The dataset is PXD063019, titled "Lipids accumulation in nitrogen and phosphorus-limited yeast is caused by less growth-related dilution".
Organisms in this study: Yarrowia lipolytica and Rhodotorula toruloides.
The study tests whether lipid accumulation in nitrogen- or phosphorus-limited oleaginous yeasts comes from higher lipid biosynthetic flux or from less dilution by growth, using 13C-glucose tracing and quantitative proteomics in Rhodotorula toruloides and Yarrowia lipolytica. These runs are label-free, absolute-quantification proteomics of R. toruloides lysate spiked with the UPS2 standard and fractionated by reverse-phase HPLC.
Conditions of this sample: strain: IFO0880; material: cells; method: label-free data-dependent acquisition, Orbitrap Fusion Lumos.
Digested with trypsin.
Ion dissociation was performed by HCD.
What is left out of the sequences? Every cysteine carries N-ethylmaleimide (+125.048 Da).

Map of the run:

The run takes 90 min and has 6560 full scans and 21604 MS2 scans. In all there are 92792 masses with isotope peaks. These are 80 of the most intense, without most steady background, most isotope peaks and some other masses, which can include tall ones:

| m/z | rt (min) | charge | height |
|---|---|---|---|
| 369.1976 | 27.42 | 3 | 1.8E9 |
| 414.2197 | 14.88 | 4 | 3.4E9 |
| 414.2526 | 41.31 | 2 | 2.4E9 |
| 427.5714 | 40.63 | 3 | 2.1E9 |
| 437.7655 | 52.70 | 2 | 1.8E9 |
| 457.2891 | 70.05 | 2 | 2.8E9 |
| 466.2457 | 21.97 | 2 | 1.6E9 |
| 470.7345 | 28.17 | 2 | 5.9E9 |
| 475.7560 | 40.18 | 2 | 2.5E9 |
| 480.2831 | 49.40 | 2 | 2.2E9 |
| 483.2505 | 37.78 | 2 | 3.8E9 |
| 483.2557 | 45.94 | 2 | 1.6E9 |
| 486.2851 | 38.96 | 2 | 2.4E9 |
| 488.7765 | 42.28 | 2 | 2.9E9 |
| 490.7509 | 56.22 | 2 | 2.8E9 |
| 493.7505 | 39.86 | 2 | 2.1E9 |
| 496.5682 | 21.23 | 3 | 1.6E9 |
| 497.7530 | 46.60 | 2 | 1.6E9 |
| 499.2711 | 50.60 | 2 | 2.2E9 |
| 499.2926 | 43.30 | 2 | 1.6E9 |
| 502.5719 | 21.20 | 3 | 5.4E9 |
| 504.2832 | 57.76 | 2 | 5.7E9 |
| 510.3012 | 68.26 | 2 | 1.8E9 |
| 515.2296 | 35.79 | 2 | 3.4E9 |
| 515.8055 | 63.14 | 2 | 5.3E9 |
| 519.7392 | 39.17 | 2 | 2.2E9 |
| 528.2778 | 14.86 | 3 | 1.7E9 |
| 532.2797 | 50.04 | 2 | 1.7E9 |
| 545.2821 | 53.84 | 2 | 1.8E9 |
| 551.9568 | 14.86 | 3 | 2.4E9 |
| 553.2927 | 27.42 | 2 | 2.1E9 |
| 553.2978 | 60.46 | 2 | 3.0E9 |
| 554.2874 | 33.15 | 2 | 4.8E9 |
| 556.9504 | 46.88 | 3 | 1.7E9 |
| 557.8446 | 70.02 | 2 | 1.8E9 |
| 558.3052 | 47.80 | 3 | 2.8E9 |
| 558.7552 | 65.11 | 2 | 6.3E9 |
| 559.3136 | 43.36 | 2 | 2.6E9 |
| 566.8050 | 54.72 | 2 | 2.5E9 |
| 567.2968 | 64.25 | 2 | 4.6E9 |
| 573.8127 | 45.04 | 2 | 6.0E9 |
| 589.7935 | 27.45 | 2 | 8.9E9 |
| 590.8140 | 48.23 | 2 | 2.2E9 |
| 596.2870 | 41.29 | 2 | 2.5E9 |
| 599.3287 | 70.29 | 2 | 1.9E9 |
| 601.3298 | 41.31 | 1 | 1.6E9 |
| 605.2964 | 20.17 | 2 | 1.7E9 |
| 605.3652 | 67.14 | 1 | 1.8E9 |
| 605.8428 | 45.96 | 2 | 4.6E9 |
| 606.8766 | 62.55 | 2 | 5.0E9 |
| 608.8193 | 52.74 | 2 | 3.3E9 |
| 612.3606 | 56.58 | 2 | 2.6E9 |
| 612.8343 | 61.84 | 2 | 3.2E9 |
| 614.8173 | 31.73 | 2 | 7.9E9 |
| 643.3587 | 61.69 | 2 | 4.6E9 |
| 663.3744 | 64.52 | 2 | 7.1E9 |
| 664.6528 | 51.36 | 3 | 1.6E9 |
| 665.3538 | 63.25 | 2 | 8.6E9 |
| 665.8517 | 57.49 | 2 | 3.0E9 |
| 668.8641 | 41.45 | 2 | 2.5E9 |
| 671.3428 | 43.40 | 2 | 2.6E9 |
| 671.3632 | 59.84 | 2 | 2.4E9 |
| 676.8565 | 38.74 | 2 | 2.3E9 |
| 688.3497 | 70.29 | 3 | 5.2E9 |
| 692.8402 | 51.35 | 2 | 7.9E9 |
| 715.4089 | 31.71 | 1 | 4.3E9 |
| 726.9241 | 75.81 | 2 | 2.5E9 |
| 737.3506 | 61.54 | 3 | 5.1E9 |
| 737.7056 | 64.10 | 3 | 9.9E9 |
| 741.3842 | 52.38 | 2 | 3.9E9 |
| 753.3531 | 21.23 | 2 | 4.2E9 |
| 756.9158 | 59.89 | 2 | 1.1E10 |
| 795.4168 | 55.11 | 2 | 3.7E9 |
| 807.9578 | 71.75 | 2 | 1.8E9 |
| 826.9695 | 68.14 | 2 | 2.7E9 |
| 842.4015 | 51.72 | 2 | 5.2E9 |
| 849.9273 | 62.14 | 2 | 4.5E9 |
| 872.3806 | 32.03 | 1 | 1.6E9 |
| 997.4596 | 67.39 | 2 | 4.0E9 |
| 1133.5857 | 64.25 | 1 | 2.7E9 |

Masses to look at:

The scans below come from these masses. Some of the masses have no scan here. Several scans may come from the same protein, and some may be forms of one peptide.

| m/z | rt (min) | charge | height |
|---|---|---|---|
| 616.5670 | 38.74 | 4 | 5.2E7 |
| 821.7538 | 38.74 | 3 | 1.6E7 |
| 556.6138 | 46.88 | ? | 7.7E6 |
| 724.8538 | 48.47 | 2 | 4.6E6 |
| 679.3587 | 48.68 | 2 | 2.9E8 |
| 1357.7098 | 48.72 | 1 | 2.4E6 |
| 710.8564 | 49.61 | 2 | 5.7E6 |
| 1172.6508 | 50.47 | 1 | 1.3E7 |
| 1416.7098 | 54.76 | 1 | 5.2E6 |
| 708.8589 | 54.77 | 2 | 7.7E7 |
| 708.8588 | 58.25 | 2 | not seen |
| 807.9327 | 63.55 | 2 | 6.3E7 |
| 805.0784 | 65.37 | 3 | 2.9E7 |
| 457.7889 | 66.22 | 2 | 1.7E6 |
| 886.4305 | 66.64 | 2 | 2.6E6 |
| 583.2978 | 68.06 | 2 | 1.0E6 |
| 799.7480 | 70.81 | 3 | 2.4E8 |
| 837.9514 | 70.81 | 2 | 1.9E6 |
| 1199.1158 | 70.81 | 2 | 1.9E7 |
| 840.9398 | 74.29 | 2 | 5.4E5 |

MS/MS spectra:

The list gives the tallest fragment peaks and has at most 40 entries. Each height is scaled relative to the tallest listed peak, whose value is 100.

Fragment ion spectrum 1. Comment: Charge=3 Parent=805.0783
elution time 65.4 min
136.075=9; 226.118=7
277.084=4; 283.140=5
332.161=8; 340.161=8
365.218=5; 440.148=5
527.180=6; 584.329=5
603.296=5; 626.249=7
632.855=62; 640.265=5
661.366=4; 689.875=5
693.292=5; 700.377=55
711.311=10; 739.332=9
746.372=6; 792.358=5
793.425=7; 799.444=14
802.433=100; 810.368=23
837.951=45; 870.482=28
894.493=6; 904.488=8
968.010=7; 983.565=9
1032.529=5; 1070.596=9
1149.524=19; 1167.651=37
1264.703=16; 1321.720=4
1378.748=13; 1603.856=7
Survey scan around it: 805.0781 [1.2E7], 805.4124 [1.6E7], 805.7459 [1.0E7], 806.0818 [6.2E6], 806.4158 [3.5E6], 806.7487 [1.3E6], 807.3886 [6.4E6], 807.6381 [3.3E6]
ID: VSYEM(ox)IAPQGGPPSIAVPTHFAK, probability 0.99
Protein: Endonuclease (FGENESH: predicted gene_4.108, A0A0K3CH10)
Fragment annotation:
ion	m/z
imm. Y	136.075
int PQ	226.118
int EM(ox)	277.084
int PQG	283.140
b_3-H2O	332.161
int PQGG	340.161
y_3	365.218
int YEM(ox)	440.148
int SYEM(ox)	527.180
y_11 2+	584.329
b_5	626.249
y_12 2+	632.855
y_13 2+	661.366
y_14 2+	689.875
y_6	700.377
b_6	739.332
b_7-CH4SO	746.372
b_7-H2O	792.358
y_16-H2O 2+	793.425
y_7	799.444
y_16 2+	802.433
b_7	810.368
y_17 2+	837.951
y_8	870.482
y_18 2+	894.493
y_19 2+	968.010
y_9	983.565
y_20 2+	1032.529
y_10	1070.596
b_11	1149.524
y_11	1167.651
y_12	1264.703
y_13	1321.720
y_14	1378.748
y_16	1603.856

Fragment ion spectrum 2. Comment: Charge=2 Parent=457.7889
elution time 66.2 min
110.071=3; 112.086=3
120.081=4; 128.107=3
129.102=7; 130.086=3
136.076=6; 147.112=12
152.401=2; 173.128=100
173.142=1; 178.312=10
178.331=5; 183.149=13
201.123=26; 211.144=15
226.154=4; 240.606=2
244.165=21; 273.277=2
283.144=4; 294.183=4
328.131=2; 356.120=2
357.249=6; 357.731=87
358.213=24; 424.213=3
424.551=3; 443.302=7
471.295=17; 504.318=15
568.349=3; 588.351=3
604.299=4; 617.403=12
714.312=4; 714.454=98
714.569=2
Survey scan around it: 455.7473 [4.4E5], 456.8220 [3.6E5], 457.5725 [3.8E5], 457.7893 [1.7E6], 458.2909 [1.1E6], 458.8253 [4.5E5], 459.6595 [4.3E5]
ID: TVPLFLPK, probability 0.99
Protein: Endonuclease (FGENESH: predicted gene_4.108, A0A0K3CH10)
Fragment annotation:
ion	m/z
imm. F	120.081
y_1-H2O	129.102
y_1-NH3	130.086
y_1	147.112
a_2	173.128
int PL-CO	183.149
b_2	201.123
int PL	211.144
y_2-H2O	226.154
y_2	244.165
y_3	357.249
y_6 2+	357.731
int PLF	358.213
int PLFL	471.295
y_4	504.318
int PLFLP	568.349
y_5	617.403
y_6	714.454

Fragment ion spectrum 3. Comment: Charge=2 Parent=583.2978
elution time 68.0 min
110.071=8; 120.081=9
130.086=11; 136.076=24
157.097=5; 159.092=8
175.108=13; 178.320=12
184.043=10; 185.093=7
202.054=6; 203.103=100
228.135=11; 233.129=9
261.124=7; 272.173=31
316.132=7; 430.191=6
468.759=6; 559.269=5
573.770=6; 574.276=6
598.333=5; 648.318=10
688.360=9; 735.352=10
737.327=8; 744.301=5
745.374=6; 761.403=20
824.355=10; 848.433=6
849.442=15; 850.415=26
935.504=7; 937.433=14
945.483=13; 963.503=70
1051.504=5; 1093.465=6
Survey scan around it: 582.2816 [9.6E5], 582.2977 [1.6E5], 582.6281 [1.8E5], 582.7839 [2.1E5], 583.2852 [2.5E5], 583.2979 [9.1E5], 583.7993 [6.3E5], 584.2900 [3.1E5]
ID: TTYFSHLLPS, probability 0.35
Protein: FGENESH: predicted gene_14.8 protein (FGENESH: predicted gene_14.8, A0A0K3CPG8), if the peptide is right
Fragment annotation:
ion	m/z
imm. H	110.071
imm. F	120.081
imm. Y	136.076
a_2	175.108
b_2-H2O	185.093
b_2	203.103
b_6	737.327
b_7	850.415
a_8	935.504
b_8-H2O	945.483
b_8	963.503

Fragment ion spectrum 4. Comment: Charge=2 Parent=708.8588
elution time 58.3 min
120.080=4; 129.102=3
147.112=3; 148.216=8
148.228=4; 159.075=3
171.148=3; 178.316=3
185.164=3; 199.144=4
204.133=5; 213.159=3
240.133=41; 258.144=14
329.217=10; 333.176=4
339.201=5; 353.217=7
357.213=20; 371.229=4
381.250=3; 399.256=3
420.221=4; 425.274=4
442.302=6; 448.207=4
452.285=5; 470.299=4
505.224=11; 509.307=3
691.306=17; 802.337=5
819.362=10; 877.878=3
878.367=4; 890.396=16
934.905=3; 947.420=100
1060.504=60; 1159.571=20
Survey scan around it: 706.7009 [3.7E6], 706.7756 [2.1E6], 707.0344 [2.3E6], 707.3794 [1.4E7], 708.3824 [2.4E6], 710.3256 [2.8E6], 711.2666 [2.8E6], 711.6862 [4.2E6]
ID: ASVVLGAQWGDEGK, probability 0.99
Protein: a variant or close relative of Adenylosuccinate synthetase (AAT19DRAFT_12170, A0A2T0AFH0)
Fragment annotation:
ion	m/z
y_1-H2O	129.102
y_1	147.112
b_2	159.075
int VV-CO	171.148
int VL-CO	185.164
int VV	199.144
y_2	204.133
int VL	213.159
b_3-H2O	240.133
b_3	258.144
a_4	329.217
y_3	333.176
b_4-H2O	339.201
b_4	357.213
a_5	442.302
y_4	448.207
b_5-H2O	452.285
b_5	470.299
y_5	505.224
b_6-H2O	509.307
y_6	691.306
y_7-NH3	802.337
y_7	819.362
y_8	890.396
y_9	947.420
y_10	1060.504
y_11	1159.571

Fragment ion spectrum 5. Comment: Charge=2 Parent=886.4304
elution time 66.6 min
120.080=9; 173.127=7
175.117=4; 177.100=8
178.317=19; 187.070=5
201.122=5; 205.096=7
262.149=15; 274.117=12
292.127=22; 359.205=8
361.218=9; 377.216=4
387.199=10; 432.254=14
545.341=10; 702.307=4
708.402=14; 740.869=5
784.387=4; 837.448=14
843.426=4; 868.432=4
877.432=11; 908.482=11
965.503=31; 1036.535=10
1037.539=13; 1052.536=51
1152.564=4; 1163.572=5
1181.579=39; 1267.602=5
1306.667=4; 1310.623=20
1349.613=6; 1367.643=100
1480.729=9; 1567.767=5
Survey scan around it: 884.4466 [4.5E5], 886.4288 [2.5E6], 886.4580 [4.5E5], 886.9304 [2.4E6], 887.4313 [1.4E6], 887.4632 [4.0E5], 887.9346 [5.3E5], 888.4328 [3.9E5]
ID: GFSIGEESGAEYLAVSR, probability 0.99
Protein: FGENESH: predicted gene_14.8 protein (FGENESH: predicted gene_14.8, A0A0K3CPG8)
Fragment annotation:
ion	m/z
imm. F	120.080
int SI-CO	173.127
y_1	175.117
a_2	177.100
int GE	187.070
int SI	201.122
b_2	205.096
y_2	262.149
b_3-H2O	274.117
b_3	292.127
y_3	361.218
b_4-H2O	387.199
y_4	432.254
y_5	545.341
b_7-H2O	702.307
y_6	708.402
y_14 2+	740.869
y_15 2+	784.387
y_7	837.448
precursor-H2O 2+	877.432
y_8	908.482
y_9	965.503
y_10	1052.536
y_11-H2O	1163.572
y_11	1181.579
y_12	1310.623
y_13	1367.643
y_14	1480.729
y_15	1567.767

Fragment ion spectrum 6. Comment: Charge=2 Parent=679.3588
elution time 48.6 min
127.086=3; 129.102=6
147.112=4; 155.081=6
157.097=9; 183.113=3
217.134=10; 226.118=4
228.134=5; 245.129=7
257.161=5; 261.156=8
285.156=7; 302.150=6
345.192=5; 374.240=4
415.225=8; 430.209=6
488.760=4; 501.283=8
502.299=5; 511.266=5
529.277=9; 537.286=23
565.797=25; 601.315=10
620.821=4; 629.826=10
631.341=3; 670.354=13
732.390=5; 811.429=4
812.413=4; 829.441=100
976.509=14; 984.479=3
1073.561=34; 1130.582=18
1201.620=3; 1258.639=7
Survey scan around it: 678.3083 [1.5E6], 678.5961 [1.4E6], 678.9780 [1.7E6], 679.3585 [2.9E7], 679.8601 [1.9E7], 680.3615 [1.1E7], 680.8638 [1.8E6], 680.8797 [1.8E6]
ID: VGAGPFPTEQLNK, probability 0.99
Protein: Adenylosuccinate synthetase (AAT19DRAFT_12170, A0A2T0AFH0)
Fragment annotation:
ion	m/z
int GP-CO	127.086
a_2	129.102
y_1	147.112
int GP	155.081
b_2	157.097
int PF-CO	217.134
int AGP	226.118
b_3	228.134
int PF	245.129
a_4	257.161
y_2	261.156
b_4	285.156
int GPF	302.150
y_3	374.240
y_7 2+	415.225
y_8 2+	488.760
a_6	501.283
y_4	502.299
b_6-H2O	511.266
b_6	529.277
y_9 2+	537.286
y_10 2+	565.797
y_11 2+	601.315
y_12-H2O 2+	620.821
y_12 2+	629.826
y_5	631.341
precursor-H2O 2+	670.354
y_6	732.390
y_7-H2O	811.429
y_7-NH3	812.413
y_7	829.441
y_8	976.509
b_10	984.479
y_9	1073.561
y_10	1130.582
y_11	1201.620
y_12	1258.639

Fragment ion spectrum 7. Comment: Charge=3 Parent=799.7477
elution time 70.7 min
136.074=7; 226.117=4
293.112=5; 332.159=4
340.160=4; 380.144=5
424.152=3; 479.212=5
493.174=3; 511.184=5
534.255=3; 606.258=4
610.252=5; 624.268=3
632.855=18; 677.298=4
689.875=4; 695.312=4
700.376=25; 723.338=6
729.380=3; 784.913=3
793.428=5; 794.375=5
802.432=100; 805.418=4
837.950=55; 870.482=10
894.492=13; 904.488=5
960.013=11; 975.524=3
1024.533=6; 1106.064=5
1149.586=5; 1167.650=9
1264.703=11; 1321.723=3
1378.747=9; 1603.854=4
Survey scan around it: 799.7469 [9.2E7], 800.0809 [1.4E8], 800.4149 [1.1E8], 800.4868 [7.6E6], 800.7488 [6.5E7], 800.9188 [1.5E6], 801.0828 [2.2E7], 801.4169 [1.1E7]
Relative to scan 1, the neutral mass is about 15.99 Da lighter. The peaks in common include that scan's y_12 2+, y_13, y_14, y_14 2+, y_16, y_16 2+, y_17 2+ and y_18 2+. Shifted by that mass, divided by the ion's charge: that scan's b_5 to 610.252, b_6 to 723.338, b_7 to 794.375, y_19 2+ to 960.013, y_20 2+ to 1024.533.
ID: VSYEMIAPQGGPPSIAVPTHFAK, probability 0.99
Protein: Endonuclease (FGENESH: predicted gene_4.108, A0A0K3CH10)
Fragment annotation:
ion	m/z
imm. Y	136.074
int PQ	226.117
int YE	293.112
b_3-H2O	332.159
int PQGG	340.160
int SYE	380.144
int YEM	424.152
b_4	479.212
int SYEM	511.184
b_5	610.252
y_12 2+	632.855
y_14 2+	689.875
y_6	700.376
b_6	723.338
y_16-H2O 2+	793.428
b_7	794.375
y_16 2+	802.432
y_17 2+	837.950
y_8	870.482
y_18 2+	894.492
y_19 2+	960.013
y_20 2+	1024.533
y_21 2+	1106.064
y_22 2+	1149.586
y_11	1167.650
y_12	1264.703
y_13	1321.723
y_14	1378.747
y_16	1603.854

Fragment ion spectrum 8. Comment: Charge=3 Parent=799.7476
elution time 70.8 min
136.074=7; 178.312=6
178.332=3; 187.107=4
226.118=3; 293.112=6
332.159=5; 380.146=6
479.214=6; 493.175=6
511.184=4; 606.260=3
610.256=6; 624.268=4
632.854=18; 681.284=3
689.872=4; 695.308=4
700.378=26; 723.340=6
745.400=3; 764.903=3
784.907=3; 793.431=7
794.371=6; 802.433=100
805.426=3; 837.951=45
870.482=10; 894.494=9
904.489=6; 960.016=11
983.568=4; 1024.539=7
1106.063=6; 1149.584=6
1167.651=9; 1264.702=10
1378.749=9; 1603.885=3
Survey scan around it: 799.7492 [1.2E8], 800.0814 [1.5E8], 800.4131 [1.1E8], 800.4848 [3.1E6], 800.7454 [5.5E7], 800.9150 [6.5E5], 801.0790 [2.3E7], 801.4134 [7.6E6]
The same precursor as scan 7 and at about the same time. Shared peaks include that scan's y_14 2+, y_16 2+, y_17 2+, y_18 2+, y_19 2+, y_20 2+, y_21 2+ and y_22 2+.
ID: VSYEMIAPQGGPPSIAVPTHFAK, probability 0.99
Protein: Endonuclease (FGENESH: predicted gene_4.108, A0A0K3CH10)
Fragment annotation:
ion	m/z
imm. Y	136.074
b_2	187.107
int PQ	226.118
int YE	293.112
b_3-H2O	332.159
int SYE	380.146
b_4	479.214
int SYEM	511.184
b_5	610.256
y_12 2+	632.854
y_14 2+	689.872
y_6	700.378
b_6	723.340
y_15-NH3 2+	745.400
y_16-H2O 2+	793.431
b_7	794.371
y_16 2+	802.433
y_17 2+	837.951
y_8	870.482
y_18 2+	894.494
y_19 2+	960.016
y_9	983.568
y_20 2+	1024.539
y_21 2+	1106.063
y_22 2+	1149.584
y_11	1167.651
y_12	1264.702
y_14	1378.749

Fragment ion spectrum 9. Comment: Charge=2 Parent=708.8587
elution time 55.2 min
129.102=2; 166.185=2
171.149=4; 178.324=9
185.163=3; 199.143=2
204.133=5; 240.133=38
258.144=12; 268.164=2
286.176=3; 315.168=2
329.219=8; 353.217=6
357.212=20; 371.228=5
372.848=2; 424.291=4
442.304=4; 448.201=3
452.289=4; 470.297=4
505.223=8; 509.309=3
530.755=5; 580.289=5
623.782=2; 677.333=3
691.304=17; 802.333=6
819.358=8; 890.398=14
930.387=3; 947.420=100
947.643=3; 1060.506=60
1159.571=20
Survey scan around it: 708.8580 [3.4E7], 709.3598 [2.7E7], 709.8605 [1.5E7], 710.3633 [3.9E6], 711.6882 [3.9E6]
The same precursor as scan 4, but 3 min earlier. Recurring here: scan 4's y_4, y_5, y_6, y_7, y_8, y_9, y_10 and y_11.
ID: ASVVLGAQWGDEGK, probability 0.99
Protein: a variant or close relative of Adenylosuccinate synthetase (AAT19DRAFT_12170, A0A2T0AFH0)
Fragment annotation:
ion	m/z
y_1-H2O	129.102
int VV-CO	171.149
int VV	199.143
y_2	204.133
b_3-H2O	240.133
b_3	258.144
int SVV-H2O	268.164
int SVV	286.176
y_3-H2O	315.168
a_4	329.219
b_4	357.212
a_5	442.304
y_4	448.201
b_5-H2O	452.289
b_5	470.297
y_5	505.223
b_6-H2O	509.309
y_10 2+	530.755
y_11 2+	580.289
y_6	691.304
y_7-NH3	802.333
y_7	819.358
y_8	890.398
y_9-NH3	930.387
y_9	947.420
y_10	1060.506
y_11	1159.571

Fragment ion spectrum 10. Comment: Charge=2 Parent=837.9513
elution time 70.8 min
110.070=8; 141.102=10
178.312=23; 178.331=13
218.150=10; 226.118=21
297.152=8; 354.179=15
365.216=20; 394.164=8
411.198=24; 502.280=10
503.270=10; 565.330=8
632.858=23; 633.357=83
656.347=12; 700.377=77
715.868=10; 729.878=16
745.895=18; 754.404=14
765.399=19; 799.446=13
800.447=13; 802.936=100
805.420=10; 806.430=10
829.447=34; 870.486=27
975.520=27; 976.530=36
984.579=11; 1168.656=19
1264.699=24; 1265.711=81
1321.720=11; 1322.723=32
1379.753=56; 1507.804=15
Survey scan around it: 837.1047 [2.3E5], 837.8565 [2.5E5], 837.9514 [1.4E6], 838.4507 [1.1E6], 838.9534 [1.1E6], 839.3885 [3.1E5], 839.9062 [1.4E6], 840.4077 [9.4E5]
Against scan 8, the neutral mass is about 722.33 Da lighter. The two peak together, so the shorter may have broken off the longer in the ion source. Recurring here: scan 8's y_6, y_8, y_12 and y_12 2+.
ID: APQGGPPSIAVPTHFAK, probability 0.99
Protein: Endonuclease (FGENESH: predicted gene_4.108, A0A0K3CH10)
Fragment annotation:
ion	m/z
imm. H	110.070
a_2	141.102
y_2	218.150
b_3	297.152
b_4	354.179
y_3	365.216
b_5	411.198
y_4	502.280
y_12 2+	632.858
y_6	700.377
y_7	799.446
b_9	805.420
b_9 M+1	806.430
precursor-NH3 2+	829.447
y_8	870.486
b_11	975.520
y_12	1264.699
y_13	1321.720

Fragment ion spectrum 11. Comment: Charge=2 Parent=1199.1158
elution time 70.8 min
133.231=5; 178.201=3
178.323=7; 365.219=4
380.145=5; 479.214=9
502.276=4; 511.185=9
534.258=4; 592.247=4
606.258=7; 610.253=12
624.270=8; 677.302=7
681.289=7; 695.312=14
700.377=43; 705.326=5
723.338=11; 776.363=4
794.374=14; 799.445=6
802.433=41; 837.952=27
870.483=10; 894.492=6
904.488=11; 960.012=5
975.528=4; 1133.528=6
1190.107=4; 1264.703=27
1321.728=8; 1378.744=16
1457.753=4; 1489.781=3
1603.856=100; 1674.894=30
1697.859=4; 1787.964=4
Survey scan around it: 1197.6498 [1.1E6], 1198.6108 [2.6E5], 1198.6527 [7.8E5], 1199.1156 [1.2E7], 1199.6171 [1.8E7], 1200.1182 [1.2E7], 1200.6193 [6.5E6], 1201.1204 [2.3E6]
Same neutral mass as scan 8, at another charge and at about the same time. Shared peaks include that scan's y_6, y_8, y_12, y_14, y_16 2+, y_17 2+, y_18 2+ and y_19 2+.
ID: VSYEMIAPQGGPPSIAVPTHFAK, probability 0.99
Protein: Endonuclease (FGENESH: predicted gene_4.108, A0A0K3CH10)
Fragment annotation:
ion	m/z
y_3	365.219
int SYE	380.145
b_4	479.214
y_4	502.276
int SYEM	511.185
b_5-H2O	592.247
b_5	610.253
y_6	700.377
b_6-H2O	705.326
b_6	723.338
b_7-H2O	776.363
b_7	794.374
y_7	799.445
y_16 2+	802.433
y_17 2+	837.952
y_8	870.483
y_18 2+	894.492
y_19 2+	960.012
b_11	1133.528
precursor-H2O 2+	1190.107
y_12	1264.703
y_13	1321.728
y_14	1378.744
y_15-NH3	1489.781
y_16	1603.856
y_17	1674.894
b_17	1697.859
y_18	1787.964

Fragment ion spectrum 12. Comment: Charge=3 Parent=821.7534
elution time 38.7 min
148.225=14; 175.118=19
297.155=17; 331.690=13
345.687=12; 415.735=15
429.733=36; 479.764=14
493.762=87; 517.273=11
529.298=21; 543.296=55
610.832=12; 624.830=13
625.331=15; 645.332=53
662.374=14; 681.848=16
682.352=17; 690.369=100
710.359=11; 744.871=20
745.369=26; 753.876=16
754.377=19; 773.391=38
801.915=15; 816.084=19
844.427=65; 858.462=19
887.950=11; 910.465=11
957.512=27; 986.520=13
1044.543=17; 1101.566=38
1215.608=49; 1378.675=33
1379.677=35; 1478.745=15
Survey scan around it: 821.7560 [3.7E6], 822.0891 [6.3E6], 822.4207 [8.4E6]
ID: LDRPAHPAQVYNGSLAQGAVQDR, probability 0.99
Protein: Endonuclease (FGENESH: predicted gene_4.108, A0A0K3CH10)
Fragment annotation:
ion	m/z
y_1	175.118
int PAQ	297.155
b_6 2+	345.687
b_8 2+	429.733
b_9 2+	493.762
y_4	517.273
b_10 2+	543.296
b_11 2+	624.830
b_11 2+ M+1	625.331
y_6	645.332
a_6	662.374
b_12 2+	681.848
b_12 2+ M+1	682.352
b_6	690.369
b_13 2+	710.359
b_14-H2O 2+	744.871
b_14-NH3 2+	745.369
b_14 2+	753.876
b_14 2+ M+1	754.377
y_7	773.391
precursor-NH3 3+	816.084
y_8	844.427
b_8	858.462
y_9	957.512
b_9	986.520
y_10	1044.543
y_11	1101.566
y_12	1215.608
y_13	1378.675
y_13 M+1	1379.677

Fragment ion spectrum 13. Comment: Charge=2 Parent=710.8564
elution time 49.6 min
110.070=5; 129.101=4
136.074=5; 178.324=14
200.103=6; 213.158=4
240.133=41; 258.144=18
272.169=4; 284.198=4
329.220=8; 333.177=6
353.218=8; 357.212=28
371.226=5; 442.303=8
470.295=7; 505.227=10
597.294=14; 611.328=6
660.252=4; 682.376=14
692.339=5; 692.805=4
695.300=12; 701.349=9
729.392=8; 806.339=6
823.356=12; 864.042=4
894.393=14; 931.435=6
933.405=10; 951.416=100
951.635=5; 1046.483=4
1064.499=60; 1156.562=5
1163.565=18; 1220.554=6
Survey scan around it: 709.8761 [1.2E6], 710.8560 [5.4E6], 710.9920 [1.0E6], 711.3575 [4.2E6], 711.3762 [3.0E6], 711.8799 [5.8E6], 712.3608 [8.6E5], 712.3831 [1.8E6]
Compared with scan 4, the neutral mass is about 4.00 Da heavier. The peaks in common include that scan's b_3, b_4, b_5, y_3 and y_5. Moved by the same mass: scan 4's y_6 to 695.300, y_7 to 823.356, y_8 to 894.393, y_9 to 951.416, y_10 to 1064.499.
ID: ASVVLGAQW(kyn)GDEGK, probability 0.90
Protein: a variant or close relative of Adenylosuccinate synthetase (AAT19DRAFT_12170, A0A2T0AFH0)
Fragment annotation:
ion	m/z
y_1-H2O	129.101
int AQ	200.103
int VL	213.158
b_3-H2O	240.133
b_3	258.144
a_4	329.220
y_3	333.177
b_4	357.212
a_5	442.303
b_5	470.295
y_5	505.227
y_6	695.300
y_7	823.356
y_8	894.393
y_9-H2O	933.405
y_9	951.416
y_10-H2O	1046.483
y_10	1064.499
y_11	1163.565

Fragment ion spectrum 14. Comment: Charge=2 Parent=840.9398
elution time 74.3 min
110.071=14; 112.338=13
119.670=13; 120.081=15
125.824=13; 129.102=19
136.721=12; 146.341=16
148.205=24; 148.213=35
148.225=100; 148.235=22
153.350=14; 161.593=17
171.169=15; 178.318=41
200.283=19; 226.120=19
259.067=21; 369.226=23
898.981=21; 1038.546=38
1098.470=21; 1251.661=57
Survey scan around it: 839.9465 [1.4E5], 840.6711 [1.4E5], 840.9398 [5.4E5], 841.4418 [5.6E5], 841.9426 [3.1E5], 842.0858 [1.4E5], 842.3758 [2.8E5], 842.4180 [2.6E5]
ID: SATGIGGVCTGLGLPPR, probability 0.60
Protein: Adenylosuccinate synthetase (AAT19DRAFT_12170, A0A2T0AFH0), if the peptide is right
Fragment annotation:
ion	m/z
y_3	369.226
y_9	1038.546
y_12	1251.661

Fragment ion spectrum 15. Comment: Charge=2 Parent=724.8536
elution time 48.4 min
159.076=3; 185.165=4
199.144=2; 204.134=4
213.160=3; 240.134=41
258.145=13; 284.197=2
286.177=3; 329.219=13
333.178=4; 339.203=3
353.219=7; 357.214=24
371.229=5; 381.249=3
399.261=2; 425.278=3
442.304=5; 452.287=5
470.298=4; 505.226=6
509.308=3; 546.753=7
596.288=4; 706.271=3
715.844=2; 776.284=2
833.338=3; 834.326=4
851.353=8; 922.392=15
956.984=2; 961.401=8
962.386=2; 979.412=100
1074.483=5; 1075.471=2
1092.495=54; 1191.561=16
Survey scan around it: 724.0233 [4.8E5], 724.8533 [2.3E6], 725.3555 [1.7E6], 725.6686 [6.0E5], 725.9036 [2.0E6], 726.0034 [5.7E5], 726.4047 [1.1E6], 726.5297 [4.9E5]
Relative to scan 4, the neutral mass is about 31.99 Da heavier. The peaks in common include that scan's b_2, b_3, b_4, b_5, y_2, y_3 and y_5. Moved by the same mass: scan 4's y_7 to 851.353, y_8 to 922.392, y_9 to 979.412, y_10 to 1092.495, y_11 to 1191.561.
ID: ASVVLGAQW(diox)GDEGK, probability 0.90
Protein: a variant or close relative of Adenylosuccinate synthetase (AAT19DRAFT_12170, A0A2T0AFH0)
Fragment annotation:
ion	m/z
b_2	159.076
int VL-CO	185.165
int VV	199.144
y_2	204.134
int VL	213.160
b_3-H2O	240.134
b_3	258.145
int SVV	286.177
a_4	329.219
y_3	333.178
b_4-H2O	339.203
b_4	357.214
int SVVL	399.261
a_5	442.304
b_5-H2O	452.287
b_5	470.298
y_5	505.226
b_6-H2O	509.308
y_10 2+	546.753
y_11 2+	596.288
y_6-NH3	706.271
precursor-H2O 2+	715.844
y_7-H2O	833.338
y_7-NH3	834.326
y_7	851.353
y_8	922.392
y_9-H2O	961.401
y_9-NH3	962.386
y_9	979.412
y_10-H2O	1074.483
y_10-NH3	1075.471
y_10	1092.495
y_11	1191.561

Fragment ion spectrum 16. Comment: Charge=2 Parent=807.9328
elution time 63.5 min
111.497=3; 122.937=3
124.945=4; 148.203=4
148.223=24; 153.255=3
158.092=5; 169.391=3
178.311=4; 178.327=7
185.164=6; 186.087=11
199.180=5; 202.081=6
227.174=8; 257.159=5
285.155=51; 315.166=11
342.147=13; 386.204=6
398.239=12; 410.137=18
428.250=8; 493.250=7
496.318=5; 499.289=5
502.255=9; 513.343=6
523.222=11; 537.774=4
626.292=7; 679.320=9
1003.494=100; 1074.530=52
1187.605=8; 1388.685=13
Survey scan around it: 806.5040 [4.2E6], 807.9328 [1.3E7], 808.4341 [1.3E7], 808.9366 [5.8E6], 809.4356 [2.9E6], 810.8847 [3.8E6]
ID: LLSNIAPQVGEGFNR, probability 0.90
Protein: Endonuclease (FGENESH: predicted gene_4.108, A0A0K3CH10)
Fragment annotation:
ion	m/z
y_1-NH3	158.092
a_2	199.180
int SN	202.081
b_2	227.174
int QVG	285.155
int LSN	315.166
int SNIA	386.204
b_4	428.250
y_4	493.250
y_9 2+	502.255
y_10 2+	537.774
y_6	679.320
y_9	1003.494
y_10	1074.530
y_11	1187.605
y_13	1388.685

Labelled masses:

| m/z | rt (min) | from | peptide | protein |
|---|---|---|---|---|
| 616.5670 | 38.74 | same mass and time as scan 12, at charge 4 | LDRPAHPAQVYNGSLAQGAVQDR | Endonuclease (A0A0K3CH10) |
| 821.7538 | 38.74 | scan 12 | LDRPAHPAQVYNGSLAQGAVQDR | Endonuclease (A0A0K3CH10) |
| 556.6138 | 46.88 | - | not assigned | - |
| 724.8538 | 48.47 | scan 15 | ASVVLGAQW(diox)GDEGK | a variant or close relative of Adenylosuccinate synthetase (A0A2T0AFH0) |
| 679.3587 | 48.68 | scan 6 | VGAGPFPTEQLNK | Adenylosuccinate synthetase (A0A2T0AFH0) |
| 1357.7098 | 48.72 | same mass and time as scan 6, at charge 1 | VGAGPFPTEQLNK | Adenylosuccinate synthetase (A0A2T0AFH0) |
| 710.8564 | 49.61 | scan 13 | ASVVLGAQW(kyn)GDEGK | a variant or close relative of Adenylosuccinate synthetase (A0A2T0AFH0) |
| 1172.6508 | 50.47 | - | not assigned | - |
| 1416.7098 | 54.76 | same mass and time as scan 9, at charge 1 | ASVVLGAQWGDEGK | a variant or close relative of Adenylosuccinate synthetase (A0A2T0AFH0) |
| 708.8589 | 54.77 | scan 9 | ASVVLGAQWGDEGK | a variant or close relative of Adenylosuccinate synthetase (A0A2T0AFH0) |
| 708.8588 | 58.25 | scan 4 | ASVVLGAQWGDEGK | a variant or close relative of Adenylosuccinate synthetase (A0A2T0AFH0) |
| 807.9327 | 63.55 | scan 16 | LLSNIAPQVGEGFNR | Endonuclease (A0A0K3CH10) |
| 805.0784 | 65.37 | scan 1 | VSYEM(ox)IAPQGGPPSIAVPTHFAK | Endonuclease (A0A0K3CH10) |
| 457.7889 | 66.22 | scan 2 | TVPLFLPK | Endonuclease (A0A0K3CH10) |
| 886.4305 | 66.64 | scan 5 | GFSIGEESGAEYLAVSR | FGENESH: predicted gene_14.8 protein (A0A0K3CPG8) |
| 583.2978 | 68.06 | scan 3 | TTYFSHLLPS (only a guess) | FGENESH: predicted gene_14.8 protein (A0A0K3CPG8), if the peptide is right |
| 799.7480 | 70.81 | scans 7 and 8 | VSYEMIAPQGGPPSIAVPTHFAK | Endonuclease (A0A0K3CH10) |
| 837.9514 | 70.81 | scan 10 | APQGGPPSIAVPTHFAK | Endonuclease (A0A0K3CH10) |
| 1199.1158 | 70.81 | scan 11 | VSYEMIAPQGGPPSIAVPTHFAK | Endonuclease (A0A0K3CH10) |
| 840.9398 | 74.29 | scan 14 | SATGIGGVCTGLGLPPR (uncertain) | Adenylosuccinate synthetase (A0A2T0AFH0), if the peptide is right |

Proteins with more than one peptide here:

- Scans 1, 2, 7, 8, 10, 11, 12 and 16: 5 peptides of Endonuclease (FGENESH: predicted gene_4.108, A0A0K3CH10). These scans cover residues 53-75, 174-188, 212-219 and 229-251 of its 360 residues.
- Scans 4, 6, 9, 13 and 15: 2 peptides of Adenylosuccinate synthetase (AAT19DRAFT_12170, A0A2T0AFH0) or of its close relatives. Scan 14 may belong here too.